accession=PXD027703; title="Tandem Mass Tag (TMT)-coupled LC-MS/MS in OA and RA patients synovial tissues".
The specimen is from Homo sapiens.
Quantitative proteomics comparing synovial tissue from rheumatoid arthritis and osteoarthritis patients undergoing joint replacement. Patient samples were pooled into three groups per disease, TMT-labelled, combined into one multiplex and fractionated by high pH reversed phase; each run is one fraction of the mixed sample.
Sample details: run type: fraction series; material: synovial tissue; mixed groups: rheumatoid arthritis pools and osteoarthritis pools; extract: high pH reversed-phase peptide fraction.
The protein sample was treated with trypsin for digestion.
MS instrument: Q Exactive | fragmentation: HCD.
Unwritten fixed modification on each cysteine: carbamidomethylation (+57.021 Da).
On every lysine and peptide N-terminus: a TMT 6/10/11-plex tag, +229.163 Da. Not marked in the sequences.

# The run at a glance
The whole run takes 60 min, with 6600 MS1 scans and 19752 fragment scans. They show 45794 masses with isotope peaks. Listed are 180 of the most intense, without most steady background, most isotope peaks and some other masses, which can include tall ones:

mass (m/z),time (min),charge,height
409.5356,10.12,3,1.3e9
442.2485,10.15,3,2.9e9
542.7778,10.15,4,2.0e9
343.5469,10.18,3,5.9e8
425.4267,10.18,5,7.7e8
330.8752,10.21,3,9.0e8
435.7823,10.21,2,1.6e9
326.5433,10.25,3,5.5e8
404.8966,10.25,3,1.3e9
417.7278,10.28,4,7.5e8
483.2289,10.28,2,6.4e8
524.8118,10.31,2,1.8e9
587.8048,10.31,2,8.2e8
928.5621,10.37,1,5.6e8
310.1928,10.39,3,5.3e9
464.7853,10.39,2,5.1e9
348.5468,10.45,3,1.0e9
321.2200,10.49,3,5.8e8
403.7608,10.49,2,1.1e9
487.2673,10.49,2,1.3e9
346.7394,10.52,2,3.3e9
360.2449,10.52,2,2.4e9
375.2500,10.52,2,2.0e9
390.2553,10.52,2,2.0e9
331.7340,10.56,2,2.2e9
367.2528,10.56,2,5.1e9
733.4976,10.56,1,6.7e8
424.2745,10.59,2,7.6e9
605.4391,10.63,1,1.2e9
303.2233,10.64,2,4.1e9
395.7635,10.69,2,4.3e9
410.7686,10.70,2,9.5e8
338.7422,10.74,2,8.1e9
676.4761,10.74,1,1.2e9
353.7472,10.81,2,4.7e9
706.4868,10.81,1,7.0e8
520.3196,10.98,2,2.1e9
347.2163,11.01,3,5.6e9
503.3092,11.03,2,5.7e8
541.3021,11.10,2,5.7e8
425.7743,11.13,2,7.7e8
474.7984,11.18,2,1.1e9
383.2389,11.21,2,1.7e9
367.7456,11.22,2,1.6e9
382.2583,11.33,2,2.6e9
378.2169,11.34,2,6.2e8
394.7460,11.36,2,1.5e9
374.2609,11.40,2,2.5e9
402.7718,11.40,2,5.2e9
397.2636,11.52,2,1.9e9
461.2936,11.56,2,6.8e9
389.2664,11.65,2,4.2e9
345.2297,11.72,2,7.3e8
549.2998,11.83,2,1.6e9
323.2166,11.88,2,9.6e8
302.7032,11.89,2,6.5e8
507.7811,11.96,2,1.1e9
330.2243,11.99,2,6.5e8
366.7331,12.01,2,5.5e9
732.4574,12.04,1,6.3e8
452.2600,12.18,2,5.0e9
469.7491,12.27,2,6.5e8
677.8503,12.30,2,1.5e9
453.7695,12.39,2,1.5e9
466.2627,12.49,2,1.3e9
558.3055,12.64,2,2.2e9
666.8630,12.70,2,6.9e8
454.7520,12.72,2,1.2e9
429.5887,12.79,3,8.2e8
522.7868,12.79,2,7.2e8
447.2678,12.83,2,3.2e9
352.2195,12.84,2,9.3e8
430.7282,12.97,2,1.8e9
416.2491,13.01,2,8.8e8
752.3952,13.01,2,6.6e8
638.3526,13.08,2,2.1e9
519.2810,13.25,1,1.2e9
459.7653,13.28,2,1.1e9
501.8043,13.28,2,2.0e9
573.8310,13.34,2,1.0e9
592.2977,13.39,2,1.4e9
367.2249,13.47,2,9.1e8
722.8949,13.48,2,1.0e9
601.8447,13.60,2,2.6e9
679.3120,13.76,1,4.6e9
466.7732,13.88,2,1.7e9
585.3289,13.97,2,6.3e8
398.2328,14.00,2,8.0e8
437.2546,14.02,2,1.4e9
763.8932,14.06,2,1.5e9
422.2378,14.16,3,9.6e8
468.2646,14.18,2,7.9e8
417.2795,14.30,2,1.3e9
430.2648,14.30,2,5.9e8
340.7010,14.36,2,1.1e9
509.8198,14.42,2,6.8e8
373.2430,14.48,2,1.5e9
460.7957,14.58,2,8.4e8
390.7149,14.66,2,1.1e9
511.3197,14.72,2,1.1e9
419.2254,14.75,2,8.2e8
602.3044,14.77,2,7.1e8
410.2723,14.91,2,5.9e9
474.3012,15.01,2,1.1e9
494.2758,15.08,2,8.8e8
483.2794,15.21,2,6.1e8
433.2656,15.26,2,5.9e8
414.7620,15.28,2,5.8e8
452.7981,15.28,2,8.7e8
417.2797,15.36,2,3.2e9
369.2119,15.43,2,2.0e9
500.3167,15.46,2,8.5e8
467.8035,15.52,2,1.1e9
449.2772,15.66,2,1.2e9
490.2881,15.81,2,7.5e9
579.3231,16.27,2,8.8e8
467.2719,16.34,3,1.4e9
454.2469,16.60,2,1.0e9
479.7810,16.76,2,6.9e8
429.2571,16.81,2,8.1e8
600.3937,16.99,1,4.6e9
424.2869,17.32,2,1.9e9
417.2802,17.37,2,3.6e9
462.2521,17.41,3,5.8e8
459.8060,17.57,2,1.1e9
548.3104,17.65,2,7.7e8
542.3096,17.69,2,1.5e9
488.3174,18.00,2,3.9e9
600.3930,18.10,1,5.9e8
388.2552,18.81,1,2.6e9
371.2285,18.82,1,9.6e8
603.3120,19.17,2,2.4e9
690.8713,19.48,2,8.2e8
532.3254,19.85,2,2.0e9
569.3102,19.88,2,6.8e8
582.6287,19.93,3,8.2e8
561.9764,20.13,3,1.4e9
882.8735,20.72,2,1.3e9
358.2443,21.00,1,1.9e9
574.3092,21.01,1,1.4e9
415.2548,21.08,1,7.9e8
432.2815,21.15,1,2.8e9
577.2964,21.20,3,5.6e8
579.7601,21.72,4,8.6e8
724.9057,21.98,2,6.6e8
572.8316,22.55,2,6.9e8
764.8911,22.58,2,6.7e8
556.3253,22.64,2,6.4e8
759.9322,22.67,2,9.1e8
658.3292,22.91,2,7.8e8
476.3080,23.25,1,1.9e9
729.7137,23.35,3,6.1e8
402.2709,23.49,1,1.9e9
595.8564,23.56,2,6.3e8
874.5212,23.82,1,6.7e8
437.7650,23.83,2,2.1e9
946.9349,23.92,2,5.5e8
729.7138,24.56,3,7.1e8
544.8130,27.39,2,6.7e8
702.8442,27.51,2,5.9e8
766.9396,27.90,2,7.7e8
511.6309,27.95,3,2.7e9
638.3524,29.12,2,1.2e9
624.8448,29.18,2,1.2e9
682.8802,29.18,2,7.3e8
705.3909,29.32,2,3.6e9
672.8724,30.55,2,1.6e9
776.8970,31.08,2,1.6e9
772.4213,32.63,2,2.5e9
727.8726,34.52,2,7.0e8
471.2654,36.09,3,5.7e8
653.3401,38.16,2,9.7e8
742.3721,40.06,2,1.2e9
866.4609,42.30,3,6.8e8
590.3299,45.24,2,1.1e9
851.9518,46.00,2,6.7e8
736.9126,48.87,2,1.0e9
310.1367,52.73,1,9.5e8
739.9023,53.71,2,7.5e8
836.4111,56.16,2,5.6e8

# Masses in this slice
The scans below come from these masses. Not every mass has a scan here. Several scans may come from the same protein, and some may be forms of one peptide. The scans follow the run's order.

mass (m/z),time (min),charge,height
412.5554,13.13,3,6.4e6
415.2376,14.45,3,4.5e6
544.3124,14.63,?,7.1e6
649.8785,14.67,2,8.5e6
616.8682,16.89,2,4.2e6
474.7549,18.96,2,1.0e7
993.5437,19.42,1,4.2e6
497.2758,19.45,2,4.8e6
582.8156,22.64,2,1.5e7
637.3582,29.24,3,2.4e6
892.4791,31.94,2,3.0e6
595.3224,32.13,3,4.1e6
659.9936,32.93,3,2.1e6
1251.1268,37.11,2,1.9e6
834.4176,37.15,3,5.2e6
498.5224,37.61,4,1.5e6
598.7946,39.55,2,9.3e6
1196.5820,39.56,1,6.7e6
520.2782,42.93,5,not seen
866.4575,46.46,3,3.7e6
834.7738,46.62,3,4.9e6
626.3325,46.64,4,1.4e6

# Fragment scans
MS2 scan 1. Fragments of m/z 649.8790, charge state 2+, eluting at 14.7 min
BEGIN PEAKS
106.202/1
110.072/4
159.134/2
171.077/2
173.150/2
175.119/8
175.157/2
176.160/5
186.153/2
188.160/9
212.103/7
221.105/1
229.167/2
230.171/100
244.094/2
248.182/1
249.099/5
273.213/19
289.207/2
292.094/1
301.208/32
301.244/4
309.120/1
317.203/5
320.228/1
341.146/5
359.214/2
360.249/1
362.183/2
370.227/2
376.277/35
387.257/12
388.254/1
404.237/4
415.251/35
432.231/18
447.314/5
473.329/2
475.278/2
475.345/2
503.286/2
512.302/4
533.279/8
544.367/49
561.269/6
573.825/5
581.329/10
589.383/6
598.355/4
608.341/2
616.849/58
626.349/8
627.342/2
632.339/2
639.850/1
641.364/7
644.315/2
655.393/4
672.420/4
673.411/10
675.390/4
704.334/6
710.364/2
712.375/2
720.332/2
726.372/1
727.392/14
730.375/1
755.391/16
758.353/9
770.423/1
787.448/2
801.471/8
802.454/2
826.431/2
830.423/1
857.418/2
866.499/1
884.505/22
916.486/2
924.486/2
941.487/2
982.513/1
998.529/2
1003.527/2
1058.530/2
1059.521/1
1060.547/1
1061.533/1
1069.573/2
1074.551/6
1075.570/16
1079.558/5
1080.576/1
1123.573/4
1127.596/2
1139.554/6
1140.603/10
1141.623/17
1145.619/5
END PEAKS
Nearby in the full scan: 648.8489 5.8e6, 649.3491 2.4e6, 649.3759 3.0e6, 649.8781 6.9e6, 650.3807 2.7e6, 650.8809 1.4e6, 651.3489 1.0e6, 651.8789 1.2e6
Peptide call: ANPNEPAK [very strong, 99%]
Identified fragments: 230.171 -> intact tag | 273.213 -> a1 | 301.208 -> b1 | 341.146 -> int. PNE | 376.277 -> y1 | 387.257 -> a2 | 415.251 -> b2 | 447.314 -> y2 | 512.302 -> b3 | 544.367 -> y3 | 598.355 -> a4 | 608.341 -> b4-H2O | 626.349 -> b4 | 641.364 -> precursor-NH3(2+) | 655.393 -> y4-H2O | 673.411 -> y4 | 727.392 -> a5 | 755.391 -> b5 | 770.423 -> y5-NH3 | 787.448 -> y5 | 866.499 -> y6-H2O | 884.505 -> y6

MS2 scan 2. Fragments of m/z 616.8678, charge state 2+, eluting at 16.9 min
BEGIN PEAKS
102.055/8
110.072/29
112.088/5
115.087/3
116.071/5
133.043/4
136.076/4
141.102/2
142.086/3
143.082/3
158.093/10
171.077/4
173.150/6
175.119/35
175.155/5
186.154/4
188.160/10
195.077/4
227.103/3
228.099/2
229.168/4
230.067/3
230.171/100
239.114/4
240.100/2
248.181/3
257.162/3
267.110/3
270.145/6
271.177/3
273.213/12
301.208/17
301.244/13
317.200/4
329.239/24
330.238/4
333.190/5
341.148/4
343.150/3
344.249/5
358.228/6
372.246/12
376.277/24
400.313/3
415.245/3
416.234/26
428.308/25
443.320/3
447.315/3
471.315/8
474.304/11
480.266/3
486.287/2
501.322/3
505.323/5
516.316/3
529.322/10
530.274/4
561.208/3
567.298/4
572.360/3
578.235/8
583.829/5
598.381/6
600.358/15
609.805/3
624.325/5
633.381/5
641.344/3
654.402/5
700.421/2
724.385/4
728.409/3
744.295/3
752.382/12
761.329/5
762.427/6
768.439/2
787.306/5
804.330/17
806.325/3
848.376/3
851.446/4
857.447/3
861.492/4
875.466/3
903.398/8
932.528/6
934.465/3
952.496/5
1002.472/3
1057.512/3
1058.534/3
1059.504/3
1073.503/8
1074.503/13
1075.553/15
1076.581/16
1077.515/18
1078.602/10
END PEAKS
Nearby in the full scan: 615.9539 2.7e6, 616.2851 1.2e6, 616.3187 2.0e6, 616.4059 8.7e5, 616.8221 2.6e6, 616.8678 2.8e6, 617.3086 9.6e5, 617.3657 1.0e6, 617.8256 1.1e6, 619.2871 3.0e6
Peptide call: AAVEQEK [very strong, 99%]
Identified fragments: 102.055 -> imm(E) | 230.171 -> intact tag | 273.213 -> a1 | 301.208 -> b1 | 344.249 -> a2 | 372.246 -> b2 | 376.277 -> y1 | 443.320 -> a3 | 471.315 -> b3 | 505.323 -> y2 | 572.360 -> a4 | 600.358 -> b4 | 633.381 -> y3 | 700.421 -> a5 | 728.409 -> b5 | 762.427 -> y4 | 861.492 -> y5 | 932.528 -> y6

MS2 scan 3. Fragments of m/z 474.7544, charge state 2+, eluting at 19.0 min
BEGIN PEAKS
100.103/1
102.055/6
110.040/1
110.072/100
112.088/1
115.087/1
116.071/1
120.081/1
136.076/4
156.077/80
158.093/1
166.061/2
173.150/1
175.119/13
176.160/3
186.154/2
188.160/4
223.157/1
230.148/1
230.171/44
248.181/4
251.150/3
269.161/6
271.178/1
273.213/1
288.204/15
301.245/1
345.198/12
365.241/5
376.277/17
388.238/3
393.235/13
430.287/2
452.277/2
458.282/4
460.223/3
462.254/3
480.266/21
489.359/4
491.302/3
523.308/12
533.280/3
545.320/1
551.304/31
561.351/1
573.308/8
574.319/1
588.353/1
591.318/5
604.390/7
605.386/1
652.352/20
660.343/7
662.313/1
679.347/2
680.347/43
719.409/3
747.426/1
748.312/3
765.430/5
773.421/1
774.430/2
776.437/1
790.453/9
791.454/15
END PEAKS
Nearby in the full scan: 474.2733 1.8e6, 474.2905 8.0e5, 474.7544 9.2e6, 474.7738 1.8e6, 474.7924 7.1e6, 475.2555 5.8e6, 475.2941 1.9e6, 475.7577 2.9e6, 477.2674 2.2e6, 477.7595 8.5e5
Peptide call: no peptide assigned

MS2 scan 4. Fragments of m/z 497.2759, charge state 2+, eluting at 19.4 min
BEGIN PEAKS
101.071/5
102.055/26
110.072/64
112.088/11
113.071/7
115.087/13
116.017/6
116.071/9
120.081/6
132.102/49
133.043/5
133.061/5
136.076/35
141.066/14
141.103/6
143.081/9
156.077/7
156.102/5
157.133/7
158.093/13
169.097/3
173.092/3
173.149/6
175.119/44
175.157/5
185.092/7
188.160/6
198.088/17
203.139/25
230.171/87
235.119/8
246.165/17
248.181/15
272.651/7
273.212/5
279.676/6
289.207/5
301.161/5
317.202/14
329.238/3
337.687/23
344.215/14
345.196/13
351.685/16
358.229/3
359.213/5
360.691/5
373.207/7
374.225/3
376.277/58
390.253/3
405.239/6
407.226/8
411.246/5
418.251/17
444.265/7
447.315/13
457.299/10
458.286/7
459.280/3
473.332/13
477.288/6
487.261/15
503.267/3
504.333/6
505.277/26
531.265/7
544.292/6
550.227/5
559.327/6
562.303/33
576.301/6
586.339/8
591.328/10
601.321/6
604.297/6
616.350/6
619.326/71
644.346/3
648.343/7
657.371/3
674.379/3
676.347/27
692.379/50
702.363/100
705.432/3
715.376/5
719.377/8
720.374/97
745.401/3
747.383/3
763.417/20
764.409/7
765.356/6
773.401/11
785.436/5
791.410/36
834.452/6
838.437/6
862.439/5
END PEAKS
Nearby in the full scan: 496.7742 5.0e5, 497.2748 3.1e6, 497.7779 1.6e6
Peptide call: STSGGTAAL [very strong, 99%]
Identified fragments: 132.102 -> y1 | 203.139 -> y2 | 230.171 -> intact tag | 289.207 -> a1 | 317.202 -> b1 | 390.253 -> a2 | 418.251 -> b2 | 477.288 -> a3 | 505.277 -> b3 | 544.292 -> b4-H2O | 562.303 -> b4 | 576.301 -> y7 | 591.328 -> a5 | 619.326 -> b5 | 692.379 -> a6 | 702.363 -> b6-H2O | 720.374 -> b6 | 763.417 -> a7 | 773.401 -> b7-H2O | 791.410 -> b7 | 834.452 -> a8 | 862.439 -> b8

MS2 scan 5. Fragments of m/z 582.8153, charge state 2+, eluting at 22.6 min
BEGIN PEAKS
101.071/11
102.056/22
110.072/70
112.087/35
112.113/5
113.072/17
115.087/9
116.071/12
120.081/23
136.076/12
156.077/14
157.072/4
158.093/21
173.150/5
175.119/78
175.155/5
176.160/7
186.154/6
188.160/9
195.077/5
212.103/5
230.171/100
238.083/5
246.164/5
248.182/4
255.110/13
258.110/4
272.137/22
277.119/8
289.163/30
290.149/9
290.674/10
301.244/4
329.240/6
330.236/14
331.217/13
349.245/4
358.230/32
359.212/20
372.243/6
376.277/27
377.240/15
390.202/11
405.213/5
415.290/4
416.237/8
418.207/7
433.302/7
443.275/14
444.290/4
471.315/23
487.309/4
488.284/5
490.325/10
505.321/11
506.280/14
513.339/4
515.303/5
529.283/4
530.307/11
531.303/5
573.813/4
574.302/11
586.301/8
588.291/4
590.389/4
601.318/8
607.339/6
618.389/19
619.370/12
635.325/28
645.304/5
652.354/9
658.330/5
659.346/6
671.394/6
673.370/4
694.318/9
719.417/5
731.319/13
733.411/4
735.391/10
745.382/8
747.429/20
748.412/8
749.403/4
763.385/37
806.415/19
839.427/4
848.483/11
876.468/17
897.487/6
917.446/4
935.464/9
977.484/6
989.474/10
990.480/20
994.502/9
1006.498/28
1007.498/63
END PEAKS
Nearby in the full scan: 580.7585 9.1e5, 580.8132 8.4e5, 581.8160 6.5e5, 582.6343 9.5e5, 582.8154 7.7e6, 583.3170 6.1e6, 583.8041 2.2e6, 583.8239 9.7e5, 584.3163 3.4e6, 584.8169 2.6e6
Peptide call: EFEQLNR [very strong, 99%]
Identified fragments: 101.071 -> imm(Q) | 102.056 -> imm(E) | 112.087 -> imm(R-NH3) | 120.081 -> imm(F) | 158.093 -> y1-NH3 | 175.119 -> y1 | 230.171 -> intact tag | 272.137 -> y2-NH3 | 289.163 -> y2 | 331.217 -> a1 | 359.212 -> b1 | 506.280 -> b2 | 530.307 -> y4 | 573.813 -> precursor-H2O(2+) | 574.302 -> precursor-NH3(2+) | 635.325 -> b3 | 659.346 -> y5 | 735.391 -> a4 | 745.382 -> b4-H2O | 763.385 -> b4 | 806.415 -> y6 | 876.468 -> b5

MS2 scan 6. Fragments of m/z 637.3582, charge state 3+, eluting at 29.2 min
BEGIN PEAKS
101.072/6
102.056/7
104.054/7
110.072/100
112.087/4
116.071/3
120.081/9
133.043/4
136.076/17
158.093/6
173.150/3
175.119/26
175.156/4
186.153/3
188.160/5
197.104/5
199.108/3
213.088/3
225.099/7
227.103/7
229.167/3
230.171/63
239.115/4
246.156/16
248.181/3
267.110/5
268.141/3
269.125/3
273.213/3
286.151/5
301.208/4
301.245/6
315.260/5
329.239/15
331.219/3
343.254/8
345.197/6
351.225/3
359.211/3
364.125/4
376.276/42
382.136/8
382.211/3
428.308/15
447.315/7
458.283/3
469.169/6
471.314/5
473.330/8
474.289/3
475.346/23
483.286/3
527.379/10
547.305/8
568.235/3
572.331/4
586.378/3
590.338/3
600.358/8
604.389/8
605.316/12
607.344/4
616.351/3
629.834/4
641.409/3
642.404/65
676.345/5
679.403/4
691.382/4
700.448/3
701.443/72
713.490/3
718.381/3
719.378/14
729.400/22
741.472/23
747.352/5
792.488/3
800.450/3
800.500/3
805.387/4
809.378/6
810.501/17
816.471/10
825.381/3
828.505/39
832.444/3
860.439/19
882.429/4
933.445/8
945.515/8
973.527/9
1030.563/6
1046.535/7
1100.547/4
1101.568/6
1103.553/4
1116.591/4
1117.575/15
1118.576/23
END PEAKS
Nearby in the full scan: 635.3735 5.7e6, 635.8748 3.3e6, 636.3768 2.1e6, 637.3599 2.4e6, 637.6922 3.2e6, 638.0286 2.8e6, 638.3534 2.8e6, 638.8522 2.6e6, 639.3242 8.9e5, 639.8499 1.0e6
Peptide call: VVVDVSHEDPEVK [very strong, 99%]
Identified fragments: 102.056 -> imm(E) | 110.072 -> imm(H) | 197.104 -> int. SH-CO | 199.108 -> int. PE-CO | 213.088 -> int. DP | 225.099 -> int. SH | 227.103 -> int. PE | 230.171 -> intact tag | 239.115 -> int. HE-CO | 267.110 -> int. HE | 301.245 -> a1 | 329.239 -> b1 | 351.225 -> y4(2+) | 364.125 -> int. HED-H2O | 376.276 -> y1 | 382.136 -> int. HED | 428.308 -> b2 | 469.169 -> int. SHED | 475.346 -> y2 | 483.286 -> b7(2+) | 527.379 -> b3 | 586.378 -> y3-H2O | 604.389 -> y3 | 605.316 -> b9(2+) | 642.404 -> b4 | 701.443 -> y4 | 741.472 -> b5 | 810.501 -> b6-H2O | 816.471 -> y5 | 828.505 -> b6 | 945.515 -> y6

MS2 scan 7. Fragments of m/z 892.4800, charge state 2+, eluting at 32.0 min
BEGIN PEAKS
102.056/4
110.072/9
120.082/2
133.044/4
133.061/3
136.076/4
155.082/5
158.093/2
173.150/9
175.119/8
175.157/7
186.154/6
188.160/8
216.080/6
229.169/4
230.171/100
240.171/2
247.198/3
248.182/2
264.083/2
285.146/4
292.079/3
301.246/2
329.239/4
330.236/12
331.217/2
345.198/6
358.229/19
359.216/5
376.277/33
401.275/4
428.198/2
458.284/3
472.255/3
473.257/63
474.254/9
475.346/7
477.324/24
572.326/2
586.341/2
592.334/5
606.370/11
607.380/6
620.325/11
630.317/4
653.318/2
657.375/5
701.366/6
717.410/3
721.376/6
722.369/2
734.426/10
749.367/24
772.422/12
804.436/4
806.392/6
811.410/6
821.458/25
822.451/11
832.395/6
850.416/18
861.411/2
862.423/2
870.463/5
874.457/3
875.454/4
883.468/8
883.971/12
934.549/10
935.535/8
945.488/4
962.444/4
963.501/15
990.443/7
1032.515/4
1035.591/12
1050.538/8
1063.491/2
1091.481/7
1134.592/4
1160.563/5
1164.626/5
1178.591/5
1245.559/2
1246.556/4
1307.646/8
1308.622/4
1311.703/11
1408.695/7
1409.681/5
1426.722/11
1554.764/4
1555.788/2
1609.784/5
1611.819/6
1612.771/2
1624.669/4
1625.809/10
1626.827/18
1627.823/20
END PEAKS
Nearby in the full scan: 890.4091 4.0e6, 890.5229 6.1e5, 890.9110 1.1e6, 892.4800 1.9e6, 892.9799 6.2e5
Peptide call: QDFETLSQETK [very strong, 99%]
Identified fragments: 102.056 -> imm(E) | 120.082 -> imm(F) | 230.171 -> intact tag | 330.236 -> a1 | 358.229 -> b1 | 376.277 -> y1 | 473.257 -> b2 | 477.324 -> y2 | 592.334 -> a3 | 606.370 -> y3 | 620.325 -> b3 | 721.376 -> a4 | 734.426 -> y4 | 749.367 -> b4 | 804.436 -> y5-NH3 | 821.458 -> y5 | 850.416 -> b5 | 883.468 -> precursor-H2O(2+) | 883.971 -> precursor-NH3(2+) | 934.549 -> y6 | 945.488 -> b6-H2O | 963.501 -> b6 | 1032.515 -> b7-H2O | 1035.591 -> y7 | 1050.538 -> b7 | 1164.626 -> y8 | 1178.591 -> b8 | 1307.646 -> b9 | 1311.703 -> y9 | 1408.695 -> b10 | 1426.722 -> y10

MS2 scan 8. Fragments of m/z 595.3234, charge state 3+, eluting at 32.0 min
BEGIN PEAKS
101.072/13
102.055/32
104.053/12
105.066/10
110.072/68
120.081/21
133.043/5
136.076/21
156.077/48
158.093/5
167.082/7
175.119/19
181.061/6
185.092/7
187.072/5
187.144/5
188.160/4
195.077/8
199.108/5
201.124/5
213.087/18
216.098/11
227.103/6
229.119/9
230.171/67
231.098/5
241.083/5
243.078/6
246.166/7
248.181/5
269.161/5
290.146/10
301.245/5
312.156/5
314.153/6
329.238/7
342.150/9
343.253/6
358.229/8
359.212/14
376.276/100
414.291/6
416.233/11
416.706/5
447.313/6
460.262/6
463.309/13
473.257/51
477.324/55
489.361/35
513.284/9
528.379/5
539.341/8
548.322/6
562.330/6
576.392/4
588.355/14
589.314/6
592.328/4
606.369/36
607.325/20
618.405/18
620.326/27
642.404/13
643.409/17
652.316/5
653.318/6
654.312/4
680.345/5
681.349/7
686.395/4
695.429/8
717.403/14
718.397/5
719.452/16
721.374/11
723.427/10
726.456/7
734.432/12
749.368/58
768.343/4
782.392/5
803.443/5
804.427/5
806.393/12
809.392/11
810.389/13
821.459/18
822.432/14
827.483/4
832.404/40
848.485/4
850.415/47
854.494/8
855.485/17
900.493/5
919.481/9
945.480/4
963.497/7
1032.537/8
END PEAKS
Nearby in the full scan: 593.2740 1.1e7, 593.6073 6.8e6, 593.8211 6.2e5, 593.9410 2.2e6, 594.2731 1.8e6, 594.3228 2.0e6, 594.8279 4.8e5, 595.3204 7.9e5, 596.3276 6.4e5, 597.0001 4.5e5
The same neutral mass as scan 7, in a different charge state and at about the same time. Recurring here: scan 7's b4, b5, b6, y1, y2, y3, y4 and y5.
Peptide call: QDFETLSQETK [very strong, 99%]
Identified fragments: 101.072 -> imm(Q) | 102.055 -> imm(E) | 120.081 -> imm(F) | 230.171 -> intact tag | 358.229 -> b1 | 376.276 -> y1 | 473.257 -> b2 | 477.324 -> y2 | 588.355 -> y3-H2O | 589.314 -> precursor-H2O(3+) | 592.328 -> a3 | 606.369 -> y3 | 620.326 -> b3 | 717.403 -> y4-NH3 | 721.374 -> a4 | 734.432 -> y4 | 749.368 -> b4 | 803.443 -> y5-H2O | 804.427 -> y5-NH3 | 821.459 -> y5 | 832.404 -> b5-H2O | 850.415 -> b5 | 963.497 -> b6

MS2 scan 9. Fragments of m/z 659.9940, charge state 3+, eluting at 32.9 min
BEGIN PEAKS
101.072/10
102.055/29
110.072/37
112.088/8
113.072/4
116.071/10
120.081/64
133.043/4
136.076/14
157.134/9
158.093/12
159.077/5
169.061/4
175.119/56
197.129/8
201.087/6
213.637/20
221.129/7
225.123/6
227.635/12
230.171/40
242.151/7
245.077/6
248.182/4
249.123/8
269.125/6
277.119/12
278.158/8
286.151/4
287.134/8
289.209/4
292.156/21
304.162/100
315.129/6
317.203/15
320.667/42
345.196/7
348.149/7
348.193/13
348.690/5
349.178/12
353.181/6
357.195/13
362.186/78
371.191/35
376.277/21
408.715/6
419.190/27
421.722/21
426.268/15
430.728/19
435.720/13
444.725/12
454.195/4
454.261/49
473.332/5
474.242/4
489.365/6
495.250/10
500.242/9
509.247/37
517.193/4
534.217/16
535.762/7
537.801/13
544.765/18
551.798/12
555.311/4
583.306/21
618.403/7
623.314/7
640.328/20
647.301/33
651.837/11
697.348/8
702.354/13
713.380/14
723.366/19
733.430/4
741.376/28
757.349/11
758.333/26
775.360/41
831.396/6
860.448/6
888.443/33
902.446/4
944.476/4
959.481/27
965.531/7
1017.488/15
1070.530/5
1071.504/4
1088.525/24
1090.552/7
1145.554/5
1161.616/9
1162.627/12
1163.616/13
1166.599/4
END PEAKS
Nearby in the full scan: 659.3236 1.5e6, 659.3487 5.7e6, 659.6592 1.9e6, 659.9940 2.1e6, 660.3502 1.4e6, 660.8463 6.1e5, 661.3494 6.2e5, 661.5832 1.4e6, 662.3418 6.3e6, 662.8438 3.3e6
Peptide call: no confident match

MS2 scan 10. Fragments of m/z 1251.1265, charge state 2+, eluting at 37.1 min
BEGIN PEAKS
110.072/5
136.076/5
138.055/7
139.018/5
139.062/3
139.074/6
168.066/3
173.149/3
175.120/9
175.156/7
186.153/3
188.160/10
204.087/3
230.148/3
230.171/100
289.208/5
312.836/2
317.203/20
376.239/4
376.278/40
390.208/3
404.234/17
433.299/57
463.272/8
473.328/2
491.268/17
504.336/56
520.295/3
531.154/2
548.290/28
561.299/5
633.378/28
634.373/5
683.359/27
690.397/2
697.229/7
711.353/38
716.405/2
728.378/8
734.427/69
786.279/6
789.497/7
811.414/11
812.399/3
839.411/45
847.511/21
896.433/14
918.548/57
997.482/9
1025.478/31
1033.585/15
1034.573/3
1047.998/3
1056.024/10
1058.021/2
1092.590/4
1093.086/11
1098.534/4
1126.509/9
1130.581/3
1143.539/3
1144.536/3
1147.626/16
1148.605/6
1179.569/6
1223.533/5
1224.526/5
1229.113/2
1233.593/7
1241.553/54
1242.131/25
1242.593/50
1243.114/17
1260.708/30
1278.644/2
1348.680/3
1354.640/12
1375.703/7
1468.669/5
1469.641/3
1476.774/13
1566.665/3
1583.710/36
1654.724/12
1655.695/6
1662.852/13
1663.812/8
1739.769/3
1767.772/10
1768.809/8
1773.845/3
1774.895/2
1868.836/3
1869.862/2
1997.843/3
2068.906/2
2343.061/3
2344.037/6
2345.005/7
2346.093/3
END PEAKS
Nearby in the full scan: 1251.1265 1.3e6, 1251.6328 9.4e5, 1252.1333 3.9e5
Peptide call: SSSGYQGETDLNDAITEAGK [very strong, 99%]
Identified fragments: 136.076 -> imm(Y) | 230.171 -> intact tag | 289.208 -> a1 | 317.203 -> b1 | 376.239 -> a2 | 376.278 -> y1 | 404.234 -> b2 | 433.299 -> y2 | 463.272 -> a3 | 491.268 -> b3 | 504.336 -> y3 | 520.295 -> a4 | 548.290 -> b4 | 633.378 -> y4 | 683.359 -> a5 | 711.353 -> b5 | 734.427 -> y5 | 811.414 -> a6 | 839.411 -> b6 | 847.511 -> y6 | 896.433 -> b7 | 918.548 -> y7 | 997.482 -> y17-NH3(2+) | 1025.478 -> b8 | 1033.585 -> y8 | 1130.581 -> y9-NH3 | 1147.626 -> y9 | 1223.533 -> b10-H2O | 1224.526 -> b10-NH3 | 1241.553 -> b10 | 1242.131 -> precursor-H2O(2+) | 1260.708 -> y10 | 1354.640 -> b11 | 1468.669 -> b12 | 1476.774 -> y12 | 1566.665 -> b13-NH3 | 1583.710 -> b13 | 1654.724 -> b14 | 1662.852 -> y14

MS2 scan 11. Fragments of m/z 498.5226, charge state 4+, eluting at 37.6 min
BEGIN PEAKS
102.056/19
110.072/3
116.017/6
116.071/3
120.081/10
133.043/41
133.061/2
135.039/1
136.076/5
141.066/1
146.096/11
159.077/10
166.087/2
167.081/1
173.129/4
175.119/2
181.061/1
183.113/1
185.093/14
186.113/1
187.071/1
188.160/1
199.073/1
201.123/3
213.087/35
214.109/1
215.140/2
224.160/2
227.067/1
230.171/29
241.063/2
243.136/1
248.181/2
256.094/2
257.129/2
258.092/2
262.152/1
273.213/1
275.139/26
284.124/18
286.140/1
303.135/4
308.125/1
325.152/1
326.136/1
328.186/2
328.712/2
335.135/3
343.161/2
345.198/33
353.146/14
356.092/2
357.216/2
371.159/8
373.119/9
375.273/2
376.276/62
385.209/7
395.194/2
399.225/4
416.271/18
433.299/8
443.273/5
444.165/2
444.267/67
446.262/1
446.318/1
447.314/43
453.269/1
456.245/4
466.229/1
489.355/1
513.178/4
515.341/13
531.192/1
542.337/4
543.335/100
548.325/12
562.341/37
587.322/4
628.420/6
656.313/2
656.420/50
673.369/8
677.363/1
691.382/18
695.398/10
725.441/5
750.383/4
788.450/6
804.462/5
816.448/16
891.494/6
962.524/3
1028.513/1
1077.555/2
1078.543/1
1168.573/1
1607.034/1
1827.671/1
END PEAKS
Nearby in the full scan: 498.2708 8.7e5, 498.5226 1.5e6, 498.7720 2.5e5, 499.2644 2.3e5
Peptide call: DVVICPDASLEDAK at M+1 [very strong, 99%]
Identified fragments: 102.056 -> imm(E) | 133.043 -> imm(C(cam)) | 141.066 -> int. AS-H2O | 159.077 -> int. AS | 173.129 -> int. SL-CO | 183.113 -> int. SL-H2O | 185.093 -> int. PD-CO | 187.071 -> int. DA | 201.123 -> int. SL | 213.087 -> int. PD | 215.140 -> int. LE-CO | 224.160 -> y2(2+) | 230.171 -> intact tag | 243.136 -> int. LE | 258.092 -> int. CP | 284.124 -> int. PDA | 345.198 -> b1 | 371.159 -> int. PDAS | 373.119 -> int. CPD | 376.276 -> y1 | 416.271 -> a2 | 444.267 -> b2 | 447.314 -> y2 | 515.341 -> a3 | 543.335 -> b3 | 562.341 -> y3 | 628.420 -> a4 | 656.420 -> b4 | 673.369 -> y4-H2O | 691.382 -> y4 | 788.450 -> a5 | 804.462 -> y5 | 816.448 -> b5 | 891.494 -> y6 | 962.524 -> y7 | 1028.513 -> b7 | 1077.555 -> y8 | 1168.573 -> b9-H2O

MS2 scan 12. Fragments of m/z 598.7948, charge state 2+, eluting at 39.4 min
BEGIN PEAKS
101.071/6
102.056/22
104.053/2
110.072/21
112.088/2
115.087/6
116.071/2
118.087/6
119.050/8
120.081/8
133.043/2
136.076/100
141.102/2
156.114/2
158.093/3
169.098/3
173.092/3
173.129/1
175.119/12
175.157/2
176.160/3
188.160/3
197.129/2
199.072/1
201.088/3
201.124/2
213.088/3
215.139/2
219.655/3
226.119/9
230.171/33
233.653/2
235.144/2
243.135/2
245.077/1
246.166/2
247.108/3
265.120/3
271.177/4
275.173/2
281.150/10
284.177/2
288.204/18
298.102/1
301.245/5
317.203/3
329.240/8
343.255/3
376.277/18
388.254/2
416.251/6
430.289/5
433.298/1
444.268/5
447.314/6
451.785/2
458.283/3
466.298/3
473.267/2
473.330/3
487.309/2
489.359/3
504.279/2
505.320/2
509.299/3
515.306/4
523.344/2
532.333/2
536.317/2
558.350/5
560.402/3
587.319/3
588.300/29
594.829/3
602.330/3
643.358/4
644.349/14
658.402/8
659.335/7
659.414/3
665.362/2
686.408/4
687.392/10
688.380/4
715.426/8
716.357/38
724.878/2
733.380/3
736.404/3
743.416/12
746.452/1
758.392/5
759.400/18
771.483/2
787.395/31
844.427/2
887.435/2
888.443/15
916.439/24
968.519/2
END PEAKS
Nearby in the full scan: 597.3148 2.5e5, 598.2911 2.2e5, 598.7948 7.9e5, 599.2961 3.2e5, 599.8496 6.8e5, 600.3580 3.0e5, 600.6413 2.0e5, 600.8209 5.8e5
Peptide call: WGDAGAEYV [very strong, 99%]
Identified fragments: 102.056 -> imm(E) | 118.087 -> y1 | 136.076 -> imm(Y) | 230.171 -> intact tag | 281.150 -> y2 | 388.254 -> a1 | 416.251 -> b1 | 473.267 -> b2 | 588.300 -> b3 | 659.335 -> b4 | 716.357 -> b5 | 759.400 -> a6 | 787.395 -> b6 | 888.443 -> a7 | 916.439 -> b7

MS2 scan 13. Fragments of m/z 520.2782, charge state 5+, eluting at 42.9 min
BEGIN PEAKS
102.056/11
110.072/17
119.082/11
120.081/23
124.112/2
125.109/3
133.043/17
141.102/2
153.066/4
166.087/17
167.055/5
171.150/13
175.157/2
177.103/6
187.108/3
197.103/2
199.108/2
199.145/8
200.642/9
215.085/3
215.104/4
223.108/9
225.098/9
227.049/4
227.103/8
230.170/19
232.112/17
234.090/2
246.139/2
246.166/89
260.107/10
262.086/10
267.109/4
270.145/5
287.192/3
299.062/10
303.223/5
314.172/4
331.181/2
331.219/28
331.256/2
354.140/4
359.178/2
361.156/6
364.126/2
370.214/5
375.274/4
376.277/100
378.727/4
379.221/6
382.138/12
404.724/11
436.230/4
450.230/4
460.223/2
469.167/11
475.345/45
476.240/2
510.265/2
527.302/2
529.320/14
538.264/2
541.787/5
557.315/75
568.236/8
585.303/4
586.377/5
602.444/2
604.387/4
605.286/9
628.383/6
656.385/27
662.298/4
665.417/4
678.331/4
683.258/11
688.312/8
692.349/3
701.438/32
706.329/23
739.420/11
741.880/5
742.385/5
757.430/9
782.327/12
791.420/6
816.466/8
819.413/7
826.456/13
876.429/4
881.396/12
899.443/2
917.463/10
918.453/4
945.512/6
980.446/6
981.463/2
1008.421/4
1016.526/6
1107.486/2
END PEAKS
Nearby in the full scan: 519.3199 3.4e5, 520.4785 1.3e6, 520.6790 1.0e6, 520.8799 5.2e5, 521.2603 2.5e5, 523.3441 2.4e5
Relative to scan 6, the neutral mass is about 687.30 Da heavier. The peaks in common include scan 6's y1, y2, y3, y4, y5 and y6. Shifted by that mass: that scan's b1 to 1016.526 (b7 here).
Peptide call: TPEVTCVVVDVSHEDPEVK [very strong, 99%]
Identified fragments: 102.056 -> imm(E) | 110.072 -> imm(H) | 133.043 -> imm(C(cam)) | 171.150 -> int. VV-CO | 187.108 -> int. VS | 197.103 -> int. SH-CO | 199.108 -> int. PE-CO | 199.145 -> int. VV | 215.104 -> int. VD | 225.098 -> int. SH | 227.103 -> int. PE | 230.170 -> intact tag | 232.112 -> int. CV-CO | 234.090 -> int. TC-CO | 260.107 -> int. CV | 262.086 -> int. TC | 267.109 -> int. HE | 303.223 -> a1 | 314.172 -> int. VVD | 331.219 -> b1 | 354.140 -> int. SHE | 359.178 -> int. CVV | 361.156 -> int. VTC | 364.126 -> int. HED-H2O | 376.277 -> y1 | 382.138 -> int. HED | 460.223 -> int. VTCV | 469.167 -> int. SHED | 475.345 -> y2 | 529.320 -> a3 | 541.787 -> y7(2+) | 557.315 -> b3 | 585.303 -> y8(2+) | 586.377 -> y3-H2O | 604.387 -> y3 | 628.383 -> a4 | 656.385 -> b4 | 692.349 -> y10(2+) | 701.438 -> y4 | 739.420 -> b5-H2O | 741.880 -> y11(2+) | 742.385 -> y11(2+)+i | 757.430 -> b5 | 791.420 -> y12(2+) | 816.466 -> y5 | 899.443 -> b6-H2O | 917.463 -> b6 | 945.512 -> y6 | 1016.526 -> b7

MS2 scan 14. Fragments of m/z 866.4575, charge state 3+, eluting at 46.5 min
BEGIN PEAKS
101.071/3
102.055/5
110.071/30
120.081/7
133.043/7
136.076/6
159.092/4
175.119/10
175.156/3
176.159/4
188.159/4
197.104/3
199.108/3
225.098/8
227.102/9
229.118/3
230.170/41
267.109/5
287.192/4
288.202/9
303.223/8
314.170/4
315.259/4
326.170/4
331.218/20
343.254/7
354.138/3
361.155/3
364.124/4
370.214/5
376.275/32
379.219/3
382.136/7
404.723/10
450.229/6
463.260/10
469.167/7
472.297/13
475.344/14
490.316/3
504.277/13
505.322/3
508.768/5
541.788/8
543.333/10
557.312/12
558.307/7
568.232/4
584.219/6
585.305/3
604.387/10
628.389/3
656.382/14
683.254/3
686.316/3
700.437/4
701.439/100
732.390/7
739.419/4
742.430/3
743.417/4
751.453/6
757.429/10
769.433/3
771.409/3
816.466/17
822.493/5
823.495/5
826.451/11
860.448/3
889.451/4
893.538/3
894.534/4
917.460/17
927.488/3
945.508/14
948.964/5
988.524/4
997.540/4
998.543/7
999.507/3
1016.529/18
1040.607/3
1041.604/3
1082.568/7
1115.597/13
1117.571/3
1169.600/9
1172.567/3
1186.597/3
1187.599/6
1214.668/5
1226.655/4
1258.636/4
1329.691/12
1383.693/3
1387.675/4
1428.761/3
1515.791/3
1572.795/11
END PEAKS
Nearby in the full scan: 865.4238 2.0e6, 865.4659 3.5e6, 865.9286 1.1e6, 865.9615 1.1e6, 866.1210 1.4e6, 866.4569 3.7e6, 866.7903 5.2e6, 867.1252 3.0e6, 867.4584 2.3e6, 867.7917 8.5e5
The same neutral mass as scan 13, at another charge, but 4 min later. Shared peaks include scan 13's y1, y2, y3, y4, y5, y6, y7(2+) and y8(2+).
Peptide call: TPEVTCVVVDVSHEDPEVK [very strong, 99%]
Identified fragments: 102.055 -> imm(E) | 110.071 -> imm(H) | 133.043 -> imm(C(cam)) | 197.104 -> int. SH-CO | 199.108 -> int. PE-CO | 225.098 -> int. SH | 227.102 -> int. PE | 229.118 -> int. EV | 230.170 -> intact tag | 267.109 -> int. HE | 303.223 -> a1 | 314.170 -> int. VVD | 326.170 -> int. PEV | 331.218 -> b1 | 354.138 -> int. SHE | 361.155 -> int. VTC | 364.124 -> int. HED-H2O | 376.275 -> y1 | 382.136 -> int. HED | 469.167 -> int. SHED | 475.344 -> y2 | 541.788 -> y7(2+) | 557.312 -> b3 | 585.305 -> y8(2+) | 604.387 -> y3 | 628.389 -> a4 | 656.382 -> b4 | 686.316 -> int. PEVTCV | 701.439 -> y4 | 739.419 -> b5-H2O | 757.429 -> b5 | 816.466 -> y5 | 860.448 -> precursor-H2O(3+) | 917.460 -> b6 | 945.508 -> y6 | 948.964 -> b15(2+) | 1016.529 -> b7 | 1082.568 -> y7 | 1115.597 -> b8 | 1169.600 -> y8 | 1214.668 -> b9 | 1329.691 -> b10 | 1383.693 -> y10 | 1428.761 -> b11 | 1515.791 -> b12
Probable second peptide in the scan: LEAPELDLDSELR (2+, m/z 864.96): 175.119 -> y1 | 288.202 -> y2 | 472.297 -> b2 | 504.277 -> y4 | 543.333 -> b3 | 732.390 -> y6 | 769.433 -> b5 | 997.540 -> b7 | 1186.597 -> y10

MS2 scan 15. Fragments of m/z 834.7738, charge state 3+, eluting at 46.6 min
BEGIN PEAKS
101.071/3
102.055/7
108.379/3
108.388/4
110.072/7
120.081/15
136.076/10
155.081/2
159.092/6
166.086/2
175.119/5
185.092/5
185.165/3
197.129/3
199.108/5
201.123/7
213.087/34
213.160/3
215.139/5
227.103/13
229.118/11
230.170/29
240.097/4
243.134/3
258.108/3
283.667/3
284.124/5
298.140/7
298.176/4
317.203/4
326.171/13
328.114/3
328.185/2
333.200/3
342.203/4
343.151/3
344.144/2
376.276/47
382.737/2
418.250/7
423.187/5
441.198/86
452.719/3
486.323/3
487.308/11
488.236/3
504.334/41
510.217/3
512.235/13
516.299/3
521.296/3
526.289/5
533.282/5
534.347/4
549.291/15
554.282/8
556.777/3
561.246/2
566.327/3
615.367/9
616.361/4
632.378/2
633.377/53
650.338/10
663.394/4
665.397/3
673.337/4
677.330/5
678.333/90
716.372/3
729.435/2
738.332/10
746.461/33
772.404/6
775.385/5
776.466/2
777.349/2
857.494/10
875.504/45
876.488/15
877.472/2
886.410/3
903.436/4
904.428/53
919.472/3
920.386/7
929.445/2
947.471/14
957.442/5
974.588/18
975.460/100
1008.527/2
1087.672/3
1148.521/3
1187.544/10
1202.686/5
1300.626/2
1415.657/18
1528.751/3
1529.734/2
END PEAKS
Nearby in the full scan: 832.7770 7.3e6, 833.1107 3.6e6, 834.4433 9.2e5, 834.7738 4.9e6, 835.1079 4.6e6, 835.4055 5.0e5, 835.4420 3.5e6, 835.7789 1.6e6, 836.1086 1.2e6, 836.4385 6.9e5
Peptide call: STMEPEAPDLDLVEIEQK [very strong, 99%]
Identified fragments: 101.071 -> imm(Q) | 102.055 -> imm(E) | 185.092 -> int. PD-CO | 185.165 -> int. LV-CO | 199.108 -> int. EP-CO | 201.123 -> int. DL-CO | 213.087 -> int. PD | 213.160 -> int. LV | 215.139 -> int. EI-CO | 227.103 -> int. EP | 229.118 -> int. DL | 230.170 -> intact tag | 240.097 -> int. EQ-H2O | 243.134 -> int. EI | 258.108 -> int. EQ | 284.124 -> int. APD | 298.140 -> int. PEA | 317.203 -> b1 | 326.171 -> int. PDL | 328.185 -> int. DLV | 342.203 -> int. LDL | 344.144 -> int. DLD | 376.276 -> y1 | 418.250 -> b2 | 441.198 -> int. PDLD | 486.323 -> y2-H2O | 487.308 -> y2-NH3 | 504.334 -> y2 | 510.217 -> int. PEAPD | 521.296 -> a3 | 549.291 -> b3 | 554.282 -> int. PDLDL | 615.367 -> y3-H2O | 633.377 -> y3 | 650.338 -> a4 | 678.333 -> b4 | 729.435 -> y4-NH3 | 746.461 -> y4 | 775.385 -> b5 | 857.494 -> y5-H2O | 875.504 -> y5 | 886.410 -> b6-H2O | 904.428 -> b6 | 947.471 -> a7 | 975.460 -> b7 | 1187.544 -> b9 | 1202.686 -> y8 | 1300.626 -> b10 | 1415.657 -> b11 | 1528.751 -> b12

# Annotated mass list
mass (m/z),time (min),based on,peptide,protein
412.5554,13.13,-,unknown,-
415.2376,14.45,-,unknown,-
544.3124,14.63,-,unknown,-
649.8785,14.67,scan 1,ANPNEPAK,CYP1B1
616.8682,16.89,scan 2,AAVEQEK,EEA1
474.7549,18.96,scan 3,unknown,-
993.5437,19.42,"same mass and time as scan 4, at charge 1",STSGGTAAL,Immunoglobulin gamma-1 heavy chain (P0DOX5) (or a close relative)
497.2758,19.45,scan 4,STSGGTAAL,Immunoglobulin gamma-1 heavy chain (P0DOX5) (or a close relative)
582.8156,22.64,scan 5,EFEQLNR,CYP1B1
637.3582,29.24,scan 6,VVVDVSHEDPEVK,Immunoglobulin gamma-1 heavy chain (P0DOX5) (or a close relative)
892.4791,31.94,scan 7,QDFETLSQETK,EEA1
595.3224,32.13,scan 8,QDFETLSQETK,EEA1
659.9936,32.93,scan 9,unknown,-
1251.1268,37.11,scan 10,SSSGYQGETDLNDAITEAGK,SNX9
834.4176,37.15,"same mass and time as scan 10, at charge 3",SSSGYQGETDLNDAITEAGK,SNX9
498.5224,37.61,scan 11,DVVICPDASLEDAK at M+1,PARK7
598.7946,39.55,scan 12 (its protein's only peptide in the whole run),WGDAGAEYV,GAPDH (rests on one peptide)
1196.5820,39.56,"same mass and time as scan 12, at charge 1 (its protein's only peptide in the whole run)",WGDAGAEYV,GAPDH (rests on one peptide)
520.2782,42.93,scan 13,TPEVTCVVVDVSHEDPEVK,Immunoglobulin gamma-1 heavy chain (P0DOX5) (or a close relative)
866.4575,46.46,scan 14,TPEVTCVVVDVSHEDPEVK,Immunoglobulin gamma-1 heavy chain (P0DOX5) (or a close relative)
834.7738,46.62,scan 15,STMEPEAPDLDLVEIEQK,SNX9
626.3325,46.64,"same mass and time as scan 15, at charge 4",STMEPEAPDLDLVEIEQK,SNX9

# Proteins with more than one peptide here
- Scans 1 and 5: 2 peptides of Cytochrome P450 1B1 (CYP1B1, Q16678). These scans cover residues 260-266 and 495-502 of its 543 residues.
- Scans 2, 7 and 8: 2 peptides of Early endosome antigen 1 (EEA1, Q15075). These scans cover residues 814-824 and 1184-1190 of its 1411 residues.
- Scans 4, 6, 13 and 14: 3 peptides of Immunoglobulin gamma-1 heavy chain (P0DOX5). These scans cover residues 136-144 and 258-276 of its 449 residues. Each could also come from a close relative.
- Scans 10 and 15: 2 peptides of Sorting nexin-9 (SNX9, Q9Y5X1). These scans cover residues 381-398 and 450-469 of its 595 residues.